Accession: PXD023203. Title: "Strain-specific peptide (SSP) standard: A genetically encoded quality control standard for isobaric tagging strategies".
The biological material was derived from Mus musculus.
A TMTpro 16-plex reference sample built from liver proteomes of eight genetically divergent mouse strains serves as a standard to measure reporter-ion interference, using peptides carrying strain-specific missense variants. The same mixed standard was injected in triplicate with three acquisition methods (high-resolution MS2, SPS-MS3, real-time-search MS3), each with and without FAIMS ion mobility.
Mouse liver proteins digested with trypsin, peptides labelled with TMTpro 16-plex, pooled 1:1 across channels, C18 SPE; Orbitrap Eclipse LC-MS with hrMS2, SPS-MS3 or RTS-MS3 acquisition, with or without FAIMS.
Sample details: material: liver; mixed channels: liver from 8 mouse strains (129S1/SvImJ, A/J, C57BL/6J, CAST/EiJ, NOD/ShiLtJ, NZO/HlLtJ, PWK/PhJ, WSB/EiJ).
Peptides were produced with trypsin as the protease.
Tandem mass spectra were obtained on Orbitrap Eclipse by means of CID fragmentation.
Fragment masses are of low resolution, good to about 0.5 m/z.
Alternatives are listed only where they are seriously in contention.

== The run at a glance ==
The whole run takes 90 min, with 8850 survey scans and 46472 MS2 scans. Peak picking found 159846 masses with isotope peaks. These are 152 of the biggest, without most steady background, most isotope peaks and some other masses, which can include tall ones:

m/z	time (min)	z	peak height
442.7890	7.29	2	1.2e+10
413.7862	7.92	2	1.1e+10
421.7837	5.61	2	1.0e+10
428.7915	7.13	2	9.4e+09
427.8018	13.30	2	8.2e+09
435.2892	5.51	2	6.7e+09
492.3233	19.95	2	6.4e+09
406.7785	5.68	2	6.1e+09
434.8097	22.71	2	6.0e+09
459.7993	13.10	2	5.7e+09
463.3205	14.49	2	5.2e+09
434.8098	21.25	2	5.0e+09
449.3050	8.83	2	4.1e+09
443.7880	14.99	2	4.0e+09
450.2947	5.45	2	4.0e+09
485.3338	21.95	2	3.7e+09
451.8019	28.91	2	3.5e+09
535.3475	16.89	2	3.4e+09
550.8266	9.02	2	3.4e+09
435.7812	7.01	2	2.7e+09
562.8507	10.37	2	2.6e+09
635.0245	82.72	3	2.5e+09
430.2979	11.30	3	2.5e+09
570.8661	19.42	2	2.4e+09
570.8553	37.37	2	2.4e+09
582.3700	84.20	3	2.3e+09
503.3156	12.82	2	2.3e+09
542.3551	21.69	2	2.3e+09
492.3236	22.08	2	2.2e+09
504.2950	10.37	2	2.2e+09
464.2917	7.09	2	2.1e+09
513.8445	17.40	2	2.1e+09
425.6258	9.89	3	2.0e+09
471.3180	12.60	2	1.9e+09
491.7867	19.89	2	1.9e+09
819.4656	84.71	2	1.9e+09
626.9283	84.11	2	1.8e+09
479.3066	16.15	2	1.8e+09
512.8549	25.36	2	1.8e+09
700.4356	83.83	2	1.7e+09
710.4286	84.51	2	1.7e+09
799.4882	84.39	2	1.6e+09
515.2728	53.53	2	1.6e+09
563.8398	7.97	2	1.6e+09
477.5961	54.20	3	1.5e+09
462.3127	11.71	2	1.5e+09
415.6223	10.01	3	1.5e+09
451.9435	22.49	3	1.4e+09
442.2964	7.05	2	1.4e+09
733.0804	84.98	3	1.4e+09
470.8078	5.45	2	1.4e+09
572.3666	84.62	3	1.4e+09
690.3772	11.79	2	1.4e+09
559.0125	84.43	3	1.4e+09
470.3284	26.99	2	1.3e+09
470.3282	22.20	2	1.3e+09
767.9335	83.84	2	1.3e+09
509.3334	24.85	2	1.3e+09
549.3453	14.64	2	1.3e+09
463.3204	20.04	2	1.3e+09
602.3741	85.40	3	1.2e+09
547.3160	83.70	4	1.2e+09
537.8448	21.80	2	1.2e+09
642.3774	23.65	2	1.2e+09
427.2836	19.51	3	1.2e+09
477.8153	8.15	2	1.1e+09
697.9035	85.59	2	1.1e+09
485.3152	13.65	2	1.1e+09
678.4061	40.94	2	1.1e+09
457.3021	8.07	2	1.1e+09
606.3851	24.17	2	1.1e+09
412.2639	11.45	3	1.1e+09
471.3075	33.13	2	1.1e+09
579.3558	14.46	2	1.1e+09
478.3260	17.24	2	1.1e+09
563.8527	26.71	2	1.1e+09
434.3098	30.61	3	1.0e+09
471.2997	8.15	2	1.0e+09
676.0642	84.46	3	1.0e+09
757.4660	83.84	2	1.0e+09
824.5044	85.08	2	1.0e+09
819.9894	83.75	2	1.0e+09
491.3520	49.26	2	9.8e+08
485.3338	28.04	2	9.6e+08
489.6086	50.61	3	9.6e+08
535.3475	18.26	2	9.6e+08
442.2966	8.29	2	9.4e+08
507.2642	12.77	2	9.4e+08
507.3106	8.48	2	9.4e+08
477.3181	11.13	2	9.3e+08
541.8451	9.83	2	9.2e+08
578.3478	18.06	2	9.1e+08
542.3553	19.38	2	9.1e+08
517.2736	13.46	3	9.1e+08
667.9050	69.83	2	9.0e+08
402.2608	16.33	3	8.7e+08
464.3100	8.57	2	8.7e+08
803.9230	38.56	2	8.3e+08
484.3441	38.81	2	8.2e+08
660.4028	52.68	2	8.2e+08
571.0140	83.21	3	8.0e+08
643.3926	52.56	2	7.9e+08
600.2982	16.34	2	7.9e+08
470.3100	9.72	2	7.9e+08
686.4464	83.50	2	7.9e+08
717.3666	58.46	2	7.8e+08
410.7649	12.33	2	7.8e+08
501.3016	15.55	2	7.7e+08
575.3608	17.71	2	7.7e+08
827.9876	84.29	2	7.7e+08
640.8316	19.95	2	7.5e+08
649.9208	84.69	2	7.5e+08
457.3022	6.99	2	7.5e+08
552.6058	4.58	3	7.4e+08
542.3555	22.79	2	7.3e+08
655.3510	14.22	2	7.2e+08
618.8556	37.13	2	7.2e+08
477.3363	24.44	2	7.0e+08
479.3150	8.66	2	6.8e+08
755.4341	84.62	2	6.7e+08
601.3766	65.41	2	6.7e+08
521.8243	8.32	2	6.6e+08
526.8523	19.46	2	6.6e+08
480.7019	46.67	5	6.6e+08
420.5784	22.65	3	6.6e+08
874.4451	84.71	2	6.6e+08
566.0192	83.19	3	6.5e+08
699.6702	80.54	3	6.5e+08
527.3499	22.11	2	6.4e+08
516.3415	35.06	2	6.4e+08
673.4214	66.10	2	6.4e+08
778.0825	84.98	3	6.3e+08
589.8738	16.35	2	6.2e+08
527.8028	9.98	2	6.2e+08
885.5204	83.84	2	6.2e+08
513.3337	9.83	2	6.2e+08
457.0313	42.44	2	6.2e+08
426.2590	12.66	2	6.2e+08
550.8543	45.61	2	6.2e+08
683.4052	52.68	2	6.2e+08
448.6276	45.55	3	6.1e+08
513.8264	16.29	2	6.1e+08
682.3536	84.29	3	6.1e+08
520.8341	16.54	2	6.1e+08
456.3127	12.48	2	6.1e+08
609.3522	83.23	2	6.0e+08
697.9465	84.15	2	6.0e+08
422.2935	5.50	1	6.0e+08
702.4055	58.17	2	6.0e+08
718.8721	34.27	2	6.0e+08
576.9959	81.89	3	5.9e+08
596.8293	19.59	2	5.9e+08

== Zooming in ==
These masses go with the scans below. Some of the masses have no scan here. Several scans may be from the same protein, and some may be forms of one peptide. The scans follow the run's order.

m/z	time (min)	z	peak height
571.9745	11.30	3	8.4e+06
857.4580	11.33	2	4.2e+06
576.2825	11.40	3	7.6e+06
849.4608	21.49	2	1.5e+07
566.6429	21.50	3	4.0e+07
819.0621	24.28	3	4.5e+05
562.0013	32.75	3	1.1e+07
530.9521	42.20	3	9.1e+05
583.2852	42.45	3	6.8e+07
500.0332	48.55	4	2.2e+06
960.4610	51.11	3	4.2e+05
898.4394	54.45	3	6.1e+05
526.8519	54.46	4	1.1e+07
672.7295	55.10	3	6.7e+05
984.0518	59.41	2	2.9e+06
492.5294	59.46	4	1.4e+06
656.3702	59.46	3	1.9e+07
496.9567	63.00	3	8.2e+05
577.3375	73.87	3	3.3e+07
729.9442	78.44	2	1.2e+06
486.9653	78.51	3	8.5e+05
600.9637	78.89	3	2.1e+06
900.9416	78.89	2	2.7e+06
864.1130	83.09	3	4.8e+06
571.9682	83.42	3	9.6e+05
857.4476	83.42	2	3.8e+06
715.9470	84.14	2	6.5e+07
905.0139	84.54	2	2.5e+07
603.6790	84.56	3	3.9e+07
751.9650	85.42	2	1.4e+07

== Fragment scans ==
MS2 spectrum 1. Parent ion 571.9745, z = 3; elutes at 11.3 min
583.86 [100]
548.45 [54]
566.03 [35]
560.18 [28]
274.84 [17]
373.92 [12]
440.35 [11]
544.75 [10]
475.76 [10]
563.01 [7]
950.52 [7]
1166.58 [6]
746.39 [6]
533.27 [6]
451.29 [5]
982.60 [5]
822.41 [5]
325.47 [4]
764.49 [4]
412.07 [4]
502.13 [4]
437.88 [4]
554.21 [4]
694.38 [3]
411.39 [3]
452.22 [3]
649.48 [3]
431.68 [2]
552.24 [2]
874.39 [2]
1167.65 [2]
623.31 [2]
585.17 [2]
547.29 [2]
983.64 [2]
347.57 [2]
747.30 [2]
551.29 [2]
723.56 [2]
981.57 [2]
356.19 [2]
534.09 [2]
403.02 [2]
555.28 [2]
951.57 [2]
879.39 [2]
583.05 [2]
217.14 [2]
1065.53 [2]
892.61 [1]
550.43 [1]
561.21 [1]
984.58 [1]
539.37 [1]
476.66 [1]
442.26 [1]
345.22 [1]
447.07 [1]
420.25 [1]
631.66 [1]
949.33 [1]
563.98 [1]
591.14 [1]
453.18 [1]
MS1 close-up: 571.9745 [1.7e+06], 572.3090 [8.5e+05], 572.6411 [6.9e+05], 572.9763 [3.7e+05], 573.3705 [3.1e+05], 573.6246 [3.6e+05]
Top hit: (tmtpro)-M(ox)NQQGADTPK(tmtpro), 99%
Peak identities:
- 274.84: y(2)²⁺
- 325.47: y(3)²⁺
- 373.92: y(4)-H2O²⁺
- 437.88: y(6)-H2O²⁺
- 440.35: b(5)²⁺
- 451.29: y(1)
- 475.76: b(6)²⁺
- 533.27: b(7)²⁺
- 548.45: y(2)
- 566.03: p-H2O³⁺
- 583.86: b(8)²⁺
- 649.48: y(3)
- 694.38: b(3)
- 746.39: y(4)-H2O
- 747.30: y(4)-H2O iso1
- 764.49: y(4)
- 822.41: b(4)
- 950.52: b(6)
- 951.57: b(6) iso1
- 1065.53: b(7)
- 1166.58: b(8)
- 1167.65: b(8) iso1

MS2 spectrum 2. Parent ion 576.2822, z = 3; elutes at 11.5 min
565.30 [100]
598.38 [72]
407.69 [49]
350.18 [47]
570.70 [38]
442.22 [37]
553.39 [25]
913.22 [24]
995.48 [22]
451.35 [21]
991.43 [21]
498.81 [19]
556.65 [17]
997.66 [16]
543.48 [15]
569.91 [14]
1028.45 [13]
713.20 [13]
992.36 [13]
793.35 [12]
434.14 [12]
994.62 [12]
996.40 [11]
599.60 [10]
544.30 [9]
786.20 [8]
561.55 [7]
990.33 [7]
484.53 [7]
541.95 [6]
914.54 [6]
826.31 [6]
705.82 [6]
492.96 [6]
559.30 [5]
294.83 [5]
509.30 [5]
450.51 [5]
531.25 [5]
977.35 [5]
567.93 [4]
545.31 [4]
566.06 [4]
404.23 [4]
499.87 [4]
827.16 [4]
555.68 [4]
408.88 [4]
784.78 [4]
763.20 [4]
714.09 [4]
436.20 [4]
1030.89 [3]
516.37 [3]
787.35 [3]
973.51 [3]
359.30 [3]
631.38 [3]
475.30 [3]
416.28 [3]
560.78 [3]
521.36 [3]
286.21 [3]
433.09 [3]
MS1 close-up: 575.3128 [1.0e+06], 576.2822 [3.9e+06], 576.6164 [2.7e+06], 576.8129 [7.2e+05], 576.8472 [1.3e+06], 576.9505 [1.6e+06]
Top hit: none found

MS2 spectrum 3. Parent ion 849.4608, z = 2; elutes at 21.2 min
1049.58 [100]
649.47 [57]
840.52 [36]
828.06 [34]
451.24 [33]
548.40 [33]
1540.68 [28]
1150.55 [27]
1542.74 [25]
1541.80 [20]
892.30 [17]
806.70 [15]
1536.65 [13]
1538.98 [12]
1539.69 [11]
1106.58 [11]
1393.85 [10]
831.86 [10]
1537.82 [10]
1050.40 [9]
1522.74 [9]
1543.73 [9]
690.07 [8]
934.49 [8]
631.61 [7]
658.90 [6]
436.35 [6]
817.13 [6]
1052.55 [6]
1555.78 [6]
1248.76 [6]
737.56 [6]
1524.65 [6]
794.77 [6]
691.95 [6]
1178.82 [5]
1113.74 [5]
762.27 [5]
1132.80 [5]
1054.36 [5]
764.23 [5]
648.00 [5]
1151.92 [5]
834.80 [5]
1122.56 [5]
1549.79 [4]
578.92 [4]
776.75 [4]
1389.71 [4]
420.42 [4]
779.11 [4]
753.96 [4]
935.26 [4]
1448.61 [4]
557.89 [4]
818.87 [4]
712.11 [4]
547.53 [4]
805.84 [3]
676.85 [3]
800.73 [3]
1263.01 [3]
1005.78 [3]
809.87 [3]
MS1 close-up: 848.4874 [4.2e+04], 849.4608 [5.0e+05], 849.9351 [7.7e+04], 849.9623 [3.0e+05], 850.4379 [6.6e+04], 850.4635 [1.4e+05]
Relative to scan 1, this peptide measures about 15.99 Da lighter. Shared peaks include that scan's y(1), y(2) and y(3). Shifted by that mass: scan 1's b(6) to 934.49, b(7) to 1049.58, b(8) to 1150.55.
Top hit: (tmtpro)-MNQQGADTPK(tmtpro), 99%
Peak identities:
- 436.35: b(1)
- 451.24: y(1)
- 548.40: y(2)
- 649.47: y(3)
- 840.52: p-H2O²⁺
- 934.49: b(6)
- 1049.58: b(7)
- 1050.40: b(7) iso1
- 1122.56: a(8)
- 1150.55: b(8)

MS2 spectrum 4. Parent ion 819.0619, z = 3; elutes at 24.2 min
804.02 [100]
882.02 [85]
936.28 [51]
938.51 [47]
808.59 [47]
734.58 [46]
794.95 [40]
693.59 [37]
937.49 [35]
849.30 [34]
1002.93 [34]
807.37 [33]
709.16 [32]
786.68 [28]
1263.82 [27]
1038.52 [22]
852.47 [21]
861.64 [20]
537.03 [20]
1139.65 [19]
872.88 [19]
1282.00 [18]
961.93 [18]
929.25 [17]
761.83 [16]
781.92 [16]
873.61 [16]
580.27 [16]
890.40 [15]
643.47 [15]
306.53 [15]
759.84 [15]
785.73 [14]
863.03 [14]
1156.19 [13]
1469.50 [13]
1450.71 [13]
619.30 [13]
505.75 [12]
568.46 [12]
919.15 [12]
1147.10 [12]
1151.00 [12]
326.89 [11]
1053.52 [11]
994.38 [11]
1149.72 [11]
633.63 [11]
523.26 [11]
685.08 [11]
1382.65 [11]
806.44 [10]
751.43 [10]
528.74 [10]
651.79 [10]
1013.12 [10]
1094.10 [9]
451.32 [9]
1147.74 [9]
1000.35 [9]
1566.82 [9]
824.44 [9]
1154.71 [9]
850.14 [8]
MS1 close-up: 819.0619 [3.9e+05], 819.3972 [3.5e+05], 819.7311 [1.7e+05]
Top hit: (tmtpro)-QGEDN(deam)SHTQDTEDLEK(tmtpro), 98%
Peak identities:
- 451.32: y(1)
- 580.27: y(2)
- 619.30: b(3)
- 651.79: b(9)²⁺
- 693.59: y(3)
- 709.16: b(10)²⁺
- 734.58: b(4)
- 759.84: b(11)²⁺
- 794.95: y(11)-H2O²⁺
- 804.02: y(11)²⁺
- 808.59: y(4)
- 824.44: b(12)²⁺
- 849.30: b(5)
- 850.14: b(5) iso1
- 861.64: y(12)²⁺
- 872.88: b(13)-H2O²⁺
- 882.02: b(13)²⁺
- 919.15: y(13)²⁺
- 936.28: b(6)
- 938.51: b(14)²⁺
- 1002.93: b(15)²⁺
- 1038.52: y(6)
- 1382.65: y(9)

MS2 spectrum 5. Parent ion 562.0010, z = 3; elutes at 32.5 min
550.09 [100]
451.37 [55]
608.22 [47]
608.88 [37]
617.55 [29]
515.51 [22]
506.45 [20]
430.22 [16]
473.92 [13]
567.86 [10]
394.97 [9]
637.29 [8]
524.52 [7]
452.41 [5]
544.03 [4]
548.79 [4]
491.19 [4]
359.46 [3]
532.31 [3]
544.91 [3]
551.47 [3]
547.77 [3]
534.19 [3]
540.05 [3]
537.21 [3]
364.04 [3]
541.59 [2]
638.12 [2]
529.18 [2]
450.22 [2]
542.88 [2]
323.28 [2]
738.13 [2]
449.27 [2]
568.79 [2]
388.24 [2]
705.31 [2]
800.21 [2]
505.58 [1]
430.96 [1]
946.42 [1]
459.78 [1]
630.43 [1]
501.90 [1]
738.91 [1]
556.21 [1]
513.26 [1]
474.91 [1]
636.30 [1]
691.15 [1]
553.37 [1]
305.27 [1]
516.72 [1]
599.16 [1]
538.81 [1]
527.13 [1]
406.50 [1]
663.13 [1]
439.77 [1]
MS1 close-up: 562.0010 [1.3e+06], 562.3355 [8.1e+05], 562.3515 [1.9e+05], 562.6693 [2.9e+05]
Top hit: (tmtpro)-QAAAAAASTSVK(tmtpro), 75%; or anything else, 25%
Peak identities:
- 394.97: b(6)²⁺
- 430.22: b(7)²⁺
- 451.37: y(1)
- 452.41: y(1) iso1
- 473.92: b(8)²⁺
- 515.51: b(9)-H2O²⁺
- 532.31: y(2)-H2O
- 550.09: y(2)
- 567.86: b(10)²⁺
- 608.22: b(11)-H2O²⁺
- 617.55: b(11)²⁺ or y(11)-H2O²⁺
- 637.29: y(3)
- 638.12: y(3) iso1

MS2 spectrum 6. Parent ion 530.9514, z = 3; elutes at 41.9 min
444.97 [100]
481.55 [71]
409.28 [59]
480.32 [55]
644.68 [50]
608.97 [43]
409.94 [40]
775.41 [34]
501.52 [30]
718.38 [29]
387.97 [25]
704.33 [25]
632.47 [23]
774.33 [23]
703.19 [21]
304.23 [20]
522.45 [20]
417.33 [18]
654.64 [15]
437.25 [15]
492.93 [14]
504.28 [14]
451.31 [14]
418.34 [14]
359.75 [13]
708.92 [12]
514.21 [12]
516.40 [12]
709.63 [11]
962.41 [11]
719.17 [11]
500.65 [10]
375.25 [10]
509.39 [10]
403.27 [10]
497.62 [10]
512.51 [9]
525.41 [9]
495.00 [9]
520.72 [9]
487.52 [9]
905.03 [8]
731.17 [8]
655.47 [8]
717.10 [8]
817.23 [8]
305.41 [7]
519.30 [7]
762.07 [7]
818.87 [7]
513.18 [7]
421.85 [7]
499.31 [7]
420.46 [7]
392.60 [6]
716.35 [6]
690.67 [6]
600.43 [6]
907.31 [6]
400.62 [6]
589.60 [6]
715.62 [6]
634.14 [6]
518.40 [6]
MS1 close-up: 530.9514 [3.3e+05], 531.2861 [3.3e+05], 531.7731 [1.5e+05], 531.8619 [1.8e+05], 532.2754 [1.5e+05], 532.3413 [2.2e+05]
Top hit: (tmtpro)-DLGQVAAQEAER, 99%
Peak identities:
- 304.23: y(2)
- 375.25: y(3)
- 387.97: y(7)²⁺
- 409.28: b(5)²⁺
- 437.25: y(8)²⁺
- 444.97: b(6)²⁺
- 480.32: b(7)²⁺
- 501.52: y(9)²⁺
- 504.28: y(4)
- 608.97: b(9)²⁺
- 632.47: y(5)
- 644.68: b(10)²⁺
- 703.19: y(6)
- 708.92: b(11)²⁺
- 718.38: b(4)
- 774.33: y(7)

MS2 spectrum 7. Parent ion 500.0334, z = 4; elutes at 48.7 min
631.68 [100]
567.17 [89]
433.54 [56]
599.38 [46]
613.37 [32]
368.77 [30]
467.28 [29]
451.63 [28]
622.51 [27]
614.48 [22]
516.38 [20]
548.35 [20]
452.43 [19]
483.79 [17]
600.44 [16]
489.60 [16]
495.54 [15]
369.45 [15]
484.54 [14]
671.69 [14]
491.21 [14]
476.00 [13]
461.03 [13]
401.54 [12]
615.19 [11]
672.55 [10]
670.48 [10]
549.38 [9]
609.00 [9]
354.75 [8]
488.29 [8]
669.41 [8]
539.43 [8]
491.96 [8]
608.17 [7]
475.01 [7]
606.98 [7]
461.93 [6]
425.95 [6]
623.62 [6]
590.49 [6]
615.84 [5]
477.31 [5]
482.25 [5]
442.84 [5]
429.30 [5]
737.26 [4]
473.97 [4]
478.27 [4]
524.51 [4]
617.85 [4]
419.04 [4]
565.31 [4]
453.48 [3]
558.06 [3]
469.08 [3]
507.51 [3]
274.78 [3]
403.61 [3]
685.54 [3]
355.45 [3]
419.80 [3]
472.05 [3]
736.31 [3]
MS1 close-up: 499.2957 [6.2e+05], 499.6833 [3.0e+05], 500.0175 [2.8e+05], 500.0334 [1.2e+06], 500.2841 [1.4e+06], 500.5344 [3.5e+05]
Top hit: (tmtpro)-FFHETETPRPK(tmtpro), 99%
Peak identities:
- 368.77: b(3)²⁺
- 401.54: y(4)²⁺
- 433.54: b(4)²⁺
- 467.28: y(9)³⁺
- 483.79: b(5)²⁺
- 548.35: y(2) or b(6)²⁺
- 567.17: y(7)²⁺
- 599.38: b(2)
- 600.44: b(2) iso1
- 631.68: y(8)²⁺

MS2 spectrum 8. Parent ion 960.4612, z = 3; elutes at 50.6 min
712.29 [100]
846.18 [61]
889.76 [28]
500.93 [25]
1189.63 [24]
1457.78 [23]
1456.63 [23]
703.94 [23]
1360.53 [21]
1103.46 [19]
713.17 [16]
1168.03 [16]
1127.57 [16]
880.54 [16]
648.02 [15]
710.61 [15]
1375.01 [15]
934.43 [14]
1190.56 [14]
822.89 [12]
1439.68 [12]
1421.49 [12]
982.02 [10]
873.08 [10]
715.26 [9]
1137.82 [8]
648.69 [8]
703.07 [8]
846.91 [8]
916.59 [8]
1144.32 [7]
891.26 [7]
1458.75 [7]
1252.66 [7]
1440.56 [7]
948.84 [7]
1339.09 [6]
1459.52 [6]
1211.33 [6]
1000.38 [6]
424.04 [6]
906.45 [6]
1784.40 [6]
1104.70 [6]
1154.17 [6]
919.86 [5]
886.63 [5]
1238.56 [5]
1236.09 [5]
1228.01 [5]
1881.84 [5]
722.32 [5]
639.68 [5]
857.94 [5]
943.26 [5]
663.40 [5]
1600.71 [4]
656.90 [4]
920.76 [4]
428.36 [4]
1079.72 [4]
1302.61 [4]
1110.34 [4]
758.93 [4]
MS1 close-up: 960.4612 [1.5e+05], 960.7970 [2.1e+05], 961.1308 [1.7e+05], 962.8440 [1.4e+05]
Top hit: (tmtpro)-GTHN(deam)GNNPPTQPGLSPNGLNSGQMAN, 75%; or (tmtpro)-GTHNGN(deam)NPPTQPGLSPNGLNSGQMAN, 5%; or anything else, 20%
The fragments leave the site open.
Peak identities under the best match:
- 500.93: b(7)²⁺
- 648.69: b(10)²⁺
- 712.29: b(11)²⁺
- 715.26: b(4)
- 846.18: b(14)²⁺
- 880.54: b(15)-H2O²⁺
- 886.63: b(6)
- 889.76: b(15)²⁺
- 891.26: y(9)
- 1000.38: b(7)
- 1189.63: y(12)
- 1190.56: y(12) iso1
- 1302.61: y(13)
- 1439.68: y(15)-NH3
- 1440.56: y(15)-NH3 iso1
- 1456.63: y(15)
- 1457.78: y(15) iso1

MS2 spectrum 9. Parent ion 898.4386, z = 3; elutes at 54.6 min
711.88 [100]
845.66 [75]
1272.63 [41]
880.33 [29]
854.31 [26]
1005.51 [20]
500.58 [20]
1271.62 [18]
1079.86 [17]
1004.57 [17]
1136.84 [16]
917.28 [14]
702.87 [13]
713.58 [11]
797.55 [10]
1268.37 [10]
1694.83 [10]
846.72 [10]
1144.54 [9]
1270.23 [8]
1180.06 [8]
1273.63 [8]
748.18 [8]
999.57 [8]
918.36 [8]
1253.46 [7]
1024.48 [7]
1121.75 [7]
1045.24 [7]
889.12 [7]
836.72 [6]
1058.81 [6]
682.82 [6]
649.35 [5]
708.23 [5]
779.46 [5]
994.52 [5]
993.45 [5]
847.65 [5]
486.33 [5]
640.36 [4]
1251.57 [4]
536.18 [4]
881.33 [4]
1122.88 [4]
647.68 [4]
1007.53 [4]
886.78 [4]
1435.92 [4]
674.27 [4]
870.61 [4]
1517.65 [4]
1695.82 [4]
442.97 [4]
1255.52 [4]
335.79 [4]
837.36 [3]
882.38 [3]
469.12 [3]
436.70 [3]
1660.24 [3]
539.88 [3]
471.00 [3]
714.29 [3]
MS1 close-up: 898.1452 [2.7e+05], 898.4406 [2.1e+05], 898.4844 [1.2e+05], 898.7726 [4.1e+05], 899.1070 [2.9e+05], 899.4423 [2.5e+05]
Top hit: (tmtpro)-GTHNGNNPPTQPGLSPNGLNSGQM, 99%
Peak identities:
- 500.58: b(7)²⁺
- 536.18: y(5)
- 649.35: y(6)
- 702.87: b(11)-H2O²⁺
- 711.88: b(11)²⁺
- 714.29: b(4)
- 845.66: b(14)²⁺
- 880.33: b(15)-H2O²⁺ or b(15)-NH3²⁺
- 889.12: b(15)²⁺
- 917.28: y(9)
- 918.36: y(9) iso1
- 994.52: b(17)²⁺
- 999.57: b(7)
- 1004.57: y(10)
- 1079.86: b(19)²⁺
- 1136.84: b(20)²⁺
- 1180.06: b(21)²⁺
- 1271.62: y(13)
- 1272.63: b(23)²⁺
- 1694.83: y(17)
- 1695.82: y(17) iso1

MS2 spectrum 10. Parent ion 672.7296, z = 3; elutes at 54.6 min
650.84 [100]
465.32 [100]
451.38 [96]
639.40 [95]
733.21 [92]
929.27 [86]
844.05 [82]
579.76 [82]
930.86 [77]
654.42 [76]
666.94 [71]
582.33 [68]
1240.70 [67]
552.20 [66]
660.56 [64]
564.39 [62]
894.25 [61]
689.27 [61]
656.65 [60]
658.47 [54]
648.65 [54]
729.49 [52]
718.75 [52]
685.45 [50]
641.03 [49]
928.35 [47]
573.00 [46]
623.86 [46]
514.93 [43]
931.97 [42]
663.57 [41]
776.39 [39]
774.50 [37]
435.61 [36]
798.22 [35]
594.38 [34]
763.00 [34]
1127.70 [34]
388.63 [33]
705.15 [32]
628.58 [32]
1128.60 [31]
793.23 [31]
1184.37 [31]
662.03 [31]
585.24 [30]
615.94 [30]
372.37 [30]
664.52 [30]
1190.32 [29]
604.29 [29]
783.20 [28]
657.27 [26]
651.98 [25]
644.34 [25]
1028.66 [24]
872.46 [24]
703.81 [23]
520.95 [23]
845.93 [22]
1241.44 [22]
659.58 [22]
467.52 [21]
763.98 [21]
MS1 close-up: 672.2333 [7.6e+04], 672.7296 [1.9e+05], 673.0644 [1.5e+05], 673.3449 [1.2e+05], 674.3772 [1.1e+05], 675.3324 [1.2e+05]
Top hit: (tmtpro)-VNPQEGVVLHSTK(tmtpro), 99%
Peak identities:
- 372.37: b(4)²⁺
- 451.38: y(1)
- 465.32: b(6)²⁺
- 514.93: b(7)²⁺
- 552.20: y(2)
- 564.39: b(8)²⁺
- 573.00: y(8)²⁺
- 639.40: y(3)
- 666.94: p-H2O³⁺
- 689.27: b(10)²⁺
- 733.21: b(11)²⁺
- 776.39: y(4)
- 783.20: b(12)²⁺
- 872.46: b(5)
- 1028.66: b(7)
- 1127.70: b(8)
- 1240.70: b(9)

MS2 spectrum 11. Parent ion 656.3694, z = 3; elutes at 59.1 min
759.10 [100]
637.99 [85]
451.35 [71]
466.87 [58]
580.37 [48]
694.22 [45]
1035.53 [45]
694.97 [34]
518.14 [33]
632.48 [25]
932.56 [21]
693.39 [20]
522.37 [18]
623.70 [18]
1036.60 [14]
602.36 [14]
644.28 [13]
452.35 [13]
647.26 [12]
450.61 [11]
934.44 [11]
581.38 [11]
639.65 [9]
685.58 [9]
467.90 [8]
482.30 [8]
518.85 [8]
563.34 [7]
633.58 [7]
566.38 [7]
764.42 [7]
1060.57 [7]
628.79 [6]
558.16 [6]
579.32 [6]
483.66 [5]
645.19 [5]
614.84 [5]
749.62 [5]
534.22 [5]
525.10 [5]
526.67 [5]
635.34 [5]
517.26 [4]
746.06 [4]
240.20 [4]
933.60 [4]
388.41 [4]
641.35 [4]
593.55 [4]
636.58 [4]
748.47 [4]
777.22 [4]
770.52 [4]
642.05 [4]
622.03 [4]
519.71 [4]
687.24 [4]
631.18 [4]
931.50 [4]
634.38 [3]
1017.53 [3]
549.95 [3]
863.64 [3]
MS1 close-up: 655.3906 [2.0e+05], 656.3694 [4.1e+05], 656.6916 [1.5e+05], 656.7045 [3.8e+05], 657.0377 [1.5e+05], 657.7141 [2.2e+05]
Top hit: (tmtpro)-AAATEDATPAALEK(tmtpro), 99%
Peak identities:
- 451.35: y(1)
- 452.35: y(1) iso1
- 466.87: y(6)²⁺
- 517.26: y(7)²⁺
- 518.14: b(8)²⁺
- 563.34: y(2)-NH3
- 580.37: y(2)
- 581.38: y(2) iso1
- 637.99: b(11)²⁺
- 685.58: b(12)-H2O²⁺
- 693.39: y(3)
- 694.22: b(12)²⁺
- 748.47: b(5)
- 759.10: b(13)²⁺
- 764.42: y(4)
- 932.56: y(6)
- 933.60: y(6) iso1
- 934.44: b(7)
- 1017.53: b(8)-H2O
- 1035.53: b(8)
- 1036.60: b(8) iso1

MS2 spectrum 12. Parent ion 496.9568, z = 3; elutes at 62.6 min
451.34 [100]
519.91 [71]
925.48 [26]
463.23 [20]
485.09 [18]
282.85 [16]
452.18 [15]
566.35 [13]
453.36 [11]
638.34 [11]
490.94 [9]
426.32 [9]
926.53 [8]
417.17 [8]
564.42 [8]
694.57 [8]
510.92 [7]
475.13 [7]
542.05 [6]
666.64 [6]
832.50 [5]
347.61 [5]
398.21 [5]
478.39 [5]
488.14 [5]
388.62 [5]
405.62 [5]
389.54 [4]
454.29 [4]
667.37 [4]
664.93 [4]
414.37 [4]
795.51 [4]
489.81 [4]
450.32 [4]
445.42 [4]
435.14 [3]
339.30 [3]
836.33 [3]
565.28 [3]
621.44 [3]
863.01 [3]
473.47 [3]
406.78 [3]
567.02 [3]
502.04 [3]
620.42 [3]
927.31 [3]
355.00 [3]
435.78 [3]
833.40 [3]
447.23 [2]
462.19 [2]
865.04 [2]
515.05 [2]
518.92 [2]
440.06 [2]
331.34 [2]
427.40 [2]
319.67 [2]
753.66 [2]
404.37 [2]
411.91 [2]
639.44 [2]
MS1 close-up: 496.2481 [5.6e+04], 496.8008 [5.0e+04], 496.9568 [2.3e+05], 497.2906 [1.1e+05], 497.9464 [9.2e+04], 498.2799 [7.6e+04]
Top hit: (tmtpro)-GIYDGDLK(tmtpro), 95%
Peak identities:
- 282.85: y(2)²⁺
- 426.32: y(5)²⁺
- 451.34: y(1)
- 452.18: y(1) iso1
- 463.23: b(6)²⁺
- 490.94: p-H2O³⁺
- 519.91: b(7)²⁺
- 620.42: b(3)-H2O
- 638.34: b(3)
- 639.44: b(3) iso1
- 925.48: b(6)
- 926.53: b(6) iso1

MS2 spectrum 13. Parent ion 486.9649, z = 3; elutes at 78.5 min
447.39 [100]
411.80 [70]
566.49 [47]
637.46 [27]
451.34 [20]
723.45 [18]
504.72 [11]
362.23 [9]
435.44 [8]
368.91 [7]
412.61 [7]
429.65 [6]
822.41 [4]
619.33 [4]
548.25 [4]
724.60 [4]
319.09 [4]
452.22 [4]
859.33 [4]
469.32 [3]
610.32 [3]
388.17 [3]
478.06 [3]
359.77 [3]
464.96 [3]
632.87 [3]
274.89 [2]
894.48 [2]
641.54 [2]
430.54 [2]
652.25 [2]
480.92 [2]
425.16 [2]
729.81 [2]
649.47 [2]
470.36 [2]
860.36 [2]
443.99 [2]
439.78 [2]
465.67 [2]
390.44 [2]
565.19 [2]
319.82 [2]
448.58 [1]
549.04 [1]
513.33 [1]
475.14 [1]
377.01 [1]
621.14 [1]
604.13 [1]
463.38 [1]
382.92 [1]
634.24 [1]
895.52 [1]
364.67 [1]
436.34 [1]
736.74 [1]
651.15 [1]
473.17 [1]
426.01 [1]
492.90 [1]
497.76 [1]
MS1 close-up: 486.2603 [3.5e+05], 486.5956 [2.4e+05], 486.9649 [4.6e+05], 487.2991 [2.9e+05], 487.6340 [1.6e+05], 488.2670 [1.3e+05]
Top hit: (tmtpro)-GLLFSAS(fo)K(tmtpro), 90%
Peak identities:
- 362.23: b(1)
- 411.80: b(5)²⁺
- 447.39: a(2) or b(6)²⁺
- 451.34: y(1)
- 452.22: y(1) iso1
- 504.72: b(7)²⁺
- 566.49: y(2)
- 619.33: y(3)-H2O
- 637.46: y(3)
- 822.41: b(5)

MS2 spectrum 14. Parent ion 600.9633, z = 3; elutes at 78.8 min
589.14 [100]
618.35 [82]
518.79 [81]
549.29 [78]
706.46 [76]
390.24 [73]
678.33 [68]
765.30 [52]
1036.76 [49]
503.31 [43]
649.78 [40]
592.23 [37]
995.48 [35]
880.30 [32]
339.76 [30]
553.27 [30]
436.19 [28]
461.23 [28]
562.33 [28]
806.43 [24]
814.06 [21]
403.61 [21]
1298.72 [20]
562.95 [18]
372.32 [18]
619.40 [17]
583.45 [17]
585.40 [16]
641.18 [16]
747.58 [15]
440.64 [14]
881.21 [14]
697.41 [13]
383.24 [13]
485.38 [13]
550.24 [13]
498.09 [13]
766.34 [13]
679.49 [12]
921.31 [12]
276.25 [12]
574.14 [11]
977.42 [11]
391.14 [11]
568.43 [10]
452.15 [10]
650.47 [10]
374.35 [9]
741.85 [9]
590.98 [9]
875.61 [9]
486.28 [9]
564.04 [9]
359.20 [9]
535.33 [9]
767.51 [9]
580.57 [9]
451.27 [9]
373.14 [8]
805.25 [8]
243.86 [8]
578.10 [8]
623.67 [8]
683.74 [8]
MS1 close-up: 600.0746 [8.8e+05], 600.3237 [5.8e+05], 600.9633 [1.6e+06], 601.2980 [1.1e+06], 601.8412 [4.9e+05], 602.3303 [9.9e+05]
Top hit: (tmtpro)-MIEQDDFDINTR, 99%
Peak identities:
- 276.25: y(2)
- 383.24: y(6)²⁺
- 390.24: y(3)
- 391.14: y(3) iso1
- 436.19: b(1)
- 440.64: y(7)²⁺
- 485.38: y(4)-H2O
- 498.09: y(8)²⁺
- 503.31: y(4)
- 518.79: b(6)²⁺
- 549.29: b(2)
- 550.24: b(2) iso1
- 562.33: y(9)²⁺
- 583.45: b(7)-H2O²⁺
- 592.23: b(7)²⁺
- 618.35: y(5)
- 619.40: y(5) iso1
- 649.78: b(8)²⁺
- 678.33: b(3)
- 679.49: b(3) iso1
- 683.74: y(11)²⁺
- 697.41: b(9)-H2O²⁺
- 706.46: b(9)²⁺
- 765.30: y(6)
- 766.34: y(6) iso1
- 806.43: b(4)
- 814.06: b(11)²⁺
- 880.30: y(7)
- 881.21: y(7) iso1
- 921.31: b(5)
- 995.48: y(8)
- 1298.72: b(8)

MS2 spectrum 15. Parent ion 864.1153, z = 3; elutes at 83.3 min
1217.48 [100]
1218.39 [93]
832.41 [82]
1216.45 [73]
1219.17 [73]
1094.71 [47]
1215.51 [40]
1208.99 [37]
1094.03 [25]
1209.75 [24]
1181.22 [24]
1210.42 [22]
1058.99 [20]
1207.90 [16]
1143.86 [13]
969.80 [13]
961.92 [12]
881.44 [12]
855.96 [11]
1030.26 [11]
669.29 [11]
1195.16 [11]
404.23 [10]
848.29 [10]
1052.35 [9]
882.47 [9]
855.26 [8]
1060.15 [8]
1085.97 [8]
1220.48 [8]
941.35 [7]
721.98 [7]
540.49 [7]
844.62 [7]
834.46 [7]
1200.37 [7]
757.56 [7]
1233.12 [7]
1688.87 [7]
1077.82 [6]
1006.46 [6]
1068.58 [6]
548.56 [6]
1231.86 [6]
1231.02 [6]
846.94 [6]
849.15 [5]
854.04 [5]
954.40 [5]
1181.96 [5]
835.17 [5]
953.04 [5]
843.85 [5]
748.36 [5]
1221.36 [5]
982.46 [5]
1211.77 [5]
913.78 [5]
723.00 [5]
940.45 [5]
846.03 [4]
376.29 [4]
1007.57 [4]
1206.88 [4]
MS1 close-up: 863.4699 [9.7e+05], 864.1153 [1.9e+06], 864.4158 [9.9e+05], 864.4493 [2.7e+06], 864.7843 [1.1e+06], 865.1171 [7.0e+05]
Top hit: not identified

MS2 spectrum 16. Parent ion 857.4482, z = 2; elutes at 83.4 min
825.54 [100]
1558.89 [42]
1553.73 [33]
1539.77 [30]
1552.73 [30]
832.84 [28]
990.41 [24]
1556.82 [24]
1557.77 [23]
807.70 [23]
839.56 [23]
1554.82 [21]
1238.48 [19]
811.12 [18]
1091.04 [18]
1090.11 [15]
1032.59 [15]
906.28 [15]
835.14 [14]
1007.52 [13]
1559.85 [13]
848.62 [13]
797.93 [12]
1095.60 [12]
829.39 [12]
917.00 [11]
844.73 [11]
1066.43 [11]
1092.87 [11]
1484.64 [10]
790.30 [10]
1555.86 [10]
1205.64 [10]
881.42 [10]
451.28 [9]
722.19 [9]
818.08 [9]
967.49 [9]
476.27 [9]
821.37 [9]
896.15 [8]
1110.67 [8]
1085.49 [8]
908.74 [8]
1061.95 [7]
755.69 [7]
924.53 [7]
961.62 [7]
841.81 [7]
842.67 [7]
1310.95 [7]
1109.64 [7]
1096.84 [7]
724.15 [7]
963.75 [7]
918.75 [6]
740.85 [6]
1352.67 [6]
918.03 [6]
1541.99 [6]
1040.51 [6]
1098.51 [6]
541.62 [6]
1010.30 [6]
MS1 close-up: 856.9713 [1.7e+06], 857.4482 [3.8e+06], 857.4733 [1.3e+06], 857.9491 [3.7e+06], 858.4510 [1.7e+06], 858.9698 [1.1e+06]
Top hit: (tmtpro)-GFSQSLSVQWDR, 99%
Peak identities:
- 476.27: y(3)
- 724.15: b(4)
- 790.30: y(6)
- 811.12: b(5)
- 848.62: p-H2O²⁺
- 906.28: b(6)-H2O
- 924.53: b(6)
- 990.41: y(8)
- 1110.67: b(8)
- 1205.64: y(10)
- 1238.48: b(9)
- 1352.67: y(11)
- 1539.77: b(11)

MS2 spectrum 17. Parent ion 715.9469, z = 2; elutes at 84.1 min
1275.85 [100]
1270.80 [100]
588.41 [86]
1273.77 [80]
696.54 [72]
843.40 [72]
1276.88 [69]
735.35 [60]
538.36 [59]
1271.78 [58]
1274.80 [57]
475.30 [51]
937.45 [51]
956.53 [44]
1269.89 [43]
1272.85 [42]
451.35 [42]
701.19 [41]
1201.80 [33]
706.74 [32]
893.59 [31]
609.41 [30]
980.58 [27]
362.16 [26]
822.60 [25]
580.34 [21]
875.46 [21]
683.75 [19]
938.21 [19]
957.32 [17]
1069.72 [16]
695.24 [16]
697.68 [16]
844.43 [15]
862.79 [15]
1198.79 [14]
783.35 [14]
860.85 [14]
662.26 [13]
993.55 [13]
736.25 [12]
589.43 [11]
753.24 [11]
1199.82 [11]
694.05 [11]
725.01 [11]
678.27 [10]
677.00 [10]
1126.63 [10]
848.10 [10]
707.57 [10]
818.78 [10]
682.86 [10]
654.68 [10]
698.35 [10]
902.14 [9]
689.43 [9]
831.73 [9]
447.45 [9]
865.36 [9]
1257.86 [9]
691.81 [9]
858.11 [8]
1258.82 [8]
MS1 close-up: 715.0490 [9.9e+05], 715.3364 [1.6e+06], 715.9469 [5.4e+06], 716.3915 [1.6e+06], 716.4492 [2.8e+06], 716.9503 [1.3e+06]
Against scan 13, this peptide measures about 27.99 Da lighter. Recurring here: scan 13's b(1), b(5) and y(1). Moved by the same mass: scan 13's y(2) to 538.36, y(3) to 609.41.
Top hit: (tmtpro)-GLLFSASK(tmtpro), 99%
Peak identities:
- 362.16: b(1)
- 451.35: y(1)
- 475.30: b(2)
- 538.36: y(2)
- 588.41: b(3)
- 589.43: b(3) iso1
- 609.41: y(3)
- 696.54: y(4)
- 697.68: y(4) iso1
- 706.74: p-H2O²⁺
- 735.35: b(4)
- 736.25: b(4) iso1
- 822.60: b(5)
- 843.40: y(5)
- 844.43: y(5) iso1
- 875.46: b(6)-H2O
- 893.59: b(6)
- 956.53: y(6)
- 980.58: b(7)
- 1069.72: y(7)

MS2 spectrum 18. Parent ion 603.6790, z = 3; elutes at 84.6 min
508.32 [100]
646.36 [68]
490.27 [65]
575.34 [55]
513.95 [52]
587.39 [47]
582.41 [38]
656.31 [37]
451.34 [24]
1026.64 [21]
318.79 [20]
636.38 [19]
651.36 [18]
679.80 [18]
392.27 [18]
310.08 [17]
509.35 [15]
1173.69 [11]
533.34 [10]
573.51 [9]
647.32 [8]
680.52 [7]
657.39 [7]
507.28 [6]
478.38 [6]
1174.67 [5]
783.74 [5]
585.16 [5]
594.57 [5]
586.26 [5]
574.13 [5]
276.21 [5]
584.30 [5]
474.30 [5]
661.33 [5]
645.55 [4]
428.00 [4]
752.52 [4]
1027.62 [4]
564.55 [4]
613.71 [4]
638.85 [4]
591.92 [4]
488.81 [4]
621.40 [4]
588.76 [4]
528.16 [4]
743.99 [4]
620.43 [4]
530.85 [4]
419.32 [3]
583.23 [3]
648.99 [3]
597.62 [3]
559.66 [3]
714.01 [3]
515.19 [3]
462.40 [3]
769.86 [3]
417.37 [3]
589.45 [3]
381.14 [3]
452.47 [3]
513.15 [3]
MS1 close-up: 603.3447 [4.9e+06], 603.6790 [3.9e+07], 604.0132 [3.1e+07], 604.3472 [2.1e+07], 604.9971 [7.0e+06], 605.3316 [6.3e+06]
Top hit: (tmtpro)-PMLPPDAFQGK(tmtpro), 99%
Peak identities:
- 318.79: y(3)²⁺
- 392.27: y(4)²⁺
- 428.00: y(5)²⁺
- 451.34: y(1)
- 452.47: y(1) iso1
- 478.38: b(6)²⁺
- 490.27: y(2)-H2O
- 508.32: y(2)
- 509.35: y(2) iso1
- 513.95: b(7)²⁺
- 533.34: b(2)
- 573.51: y(8)-H2O²⁺
- 582.41: y(8)²⁺
- 587.39: b(8)²⁺
- 636.38: y(3)
- 638.85: y(9)²⁺
- 646.36: b(3)
- 647.32: b(3) iso1
- 651.36: b(9)²⁺
- 679.80: b(10)²⁺
- 1026.64: b(7)
- 1027.62: b(7) iso1
- 1173.69: b(8)
- 1174.67: b(8) iso1

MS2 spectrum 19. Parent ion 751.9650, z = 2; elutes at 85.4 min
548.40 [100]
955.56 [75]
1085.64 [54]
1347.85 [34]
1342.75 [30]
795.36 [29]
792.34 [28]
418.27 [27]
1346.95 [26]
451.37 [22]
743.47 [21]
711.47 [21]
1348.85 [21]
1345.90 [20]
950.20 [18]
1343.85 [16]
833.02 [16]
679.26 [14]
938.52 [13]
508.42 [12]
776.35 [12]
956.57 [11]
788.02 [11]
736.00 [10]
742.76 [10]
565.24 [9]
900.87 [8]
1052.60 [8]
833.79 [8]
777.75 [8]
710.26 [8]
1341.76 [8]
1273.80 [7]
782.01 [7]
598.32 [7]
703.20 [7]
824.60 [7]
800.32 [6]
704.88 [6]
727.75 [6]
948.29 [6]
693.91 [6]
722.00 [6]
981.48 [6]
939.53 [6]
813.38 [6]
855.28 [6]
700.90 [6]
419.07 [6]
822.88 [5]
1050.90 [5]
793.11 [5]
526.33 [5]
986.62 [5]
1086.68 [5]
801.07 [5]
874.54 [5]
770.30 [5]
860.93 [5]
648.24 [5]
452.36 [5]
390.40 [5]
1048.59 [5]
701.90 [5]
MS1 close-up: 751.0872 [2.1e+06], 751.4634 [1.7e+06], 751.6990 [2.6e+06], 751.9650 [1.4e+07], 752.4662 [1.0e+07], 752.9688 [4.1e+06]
Top hit: (tmtpro)-IFNLYPK(tmtpro), 99%
Peak identities:
- 390.40: a(1)
- 418.27: b(1)
- 451.37: y(1)
- 452.36: y(1) iso1
- 548.40: y(2)
- 565.24: b(2)
- 711.47: y(3)
- 742.76: p-H2O²⁺
- 792.34: b(4)
- 824.60: y(4)
- 938.52: y(5)
- 939.53: y(5) iso1
- 955.56: b(5)
- 956.57: b(5) iso1
- 1052.60: b(6)
- 1085.64: y(6)
- 1086.68: y(6) iso1

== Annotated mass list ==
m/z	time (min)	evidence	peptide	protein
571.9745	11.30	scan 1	(tmtpro)-M(ox)NQQGADTPK(tmtpro)	Sec14l2
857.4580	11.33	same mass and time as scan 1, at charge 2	(tmtpro)-M(ox)NQQGADTPK(tmtpro)	Sec14l2
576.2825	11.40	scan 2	no label	-
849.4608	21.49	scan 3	(tmtpro)-MNQQGADTPK(tmtpro)	Sec14l2
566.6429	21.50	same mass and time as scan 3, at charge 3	(tmtpro)-MNQQGADTPK(tmtpro)	Sec14l2
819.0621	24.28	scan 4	(tmtpro)-QGEDN(deam)SHTQDTEDLEK(tmtpro)	Mtdh
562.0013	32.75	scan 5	(tmtpro)-QAAAAAASTSVK(tmtpro) (uncertain)	Ndufa6, if the peptide is right
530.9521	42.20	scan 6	(tmtpro)-DLGQVAAQEAER	Mri1
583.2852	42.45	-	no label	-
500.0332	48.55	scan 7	(tmtpro)-FFHETETPRPK(tmtpro)	Ndufa6
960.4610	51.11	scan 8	(tmtpro)-GTHN(deam)GNNPPTQPGLSPNGLNSGQMAN (uncertain)	Slc10a1, if the peptide is right
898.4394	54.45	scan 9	(tmtpro)-GTHNGNNPPTQPGLSPNGLNSGQM	Slc10a1
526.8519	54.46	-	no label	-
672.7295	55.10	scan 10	(tmtpro)-VNPQEGVVLHSTK(tmtpro)	Gne
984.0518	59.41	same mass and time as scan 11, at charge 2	(tmtpro)-AAATEDATPAALEK(tmtpro)	Slc10a1
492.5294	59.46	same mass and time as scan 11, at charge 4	(tmtpro)-AAATEDATPAALEK(tmtpro)	Slc10a1
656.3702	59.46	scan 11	(tmtpro)-AAATEDATPAALEK(tmtpro)	Slc10a1
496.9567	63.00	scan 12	(tmtpro)-GIYDGDLK(tmtpro)	Slc10a1
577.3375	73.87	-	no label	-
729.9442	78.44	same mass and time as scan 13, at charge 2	(tmtpro)-GLLFSAS(fo)K(tmtpro)	Sec14l2
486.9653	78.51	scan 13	(tmtpro)-GLLFSAS(fo)K(tmtpro)	Sec14l2
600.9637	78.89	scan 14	(tmtpro)-MIEQDDFDINTR	Gne
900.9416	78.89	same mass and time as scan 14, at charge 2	(tmtpro)-MIEQDDFDINTR	Gne
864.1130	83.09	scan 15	no label	-
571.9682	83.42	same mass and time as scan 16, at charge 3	(tmtpro)-GFSQSLSVQWDR	Azgp1
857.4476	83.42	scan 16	(tmtpro)-GFSQSLSVQWDR	Azgp1
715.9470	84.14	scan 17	(tmtpro)-GLLFSASK(tmtpro)	Sec14l2
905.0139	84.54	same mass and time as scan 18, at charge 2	(tmtpro)-PMLPPDAFQGK(tmtpro)	Decr1
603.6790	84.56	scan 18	(tmtpro)-PMLPPDAFQGK(tmtpro)	Decr1
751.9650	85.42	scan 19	(tmtpro)-IFNLYPK(tmtpro)	Dpys

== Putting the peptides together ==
- Scans 1, 3, 13 and 17: 2 peptides of SEC14-like protein 2 (Sec14l2, Q99J08). These scans cover residues 110-117 and 394-403 of its 403 residues.
- Scans 9, 11 and 12: 3 peptides of Hepatic sodium/bile acid cotransporter (Slc10a1, O08705). These scans cover residues 144-151 and 323-360 of its 362 residues. Scan 8 may belong here too.
- Scans 10 and 14: 2 peptides of Bifunctional UDP-N-acetylglucosamine 2-epimerase/N-acetylmannosamine kinase (Gne, Q91WG8). These scans cover residues 60-71 and 478-490 of its 722 residues.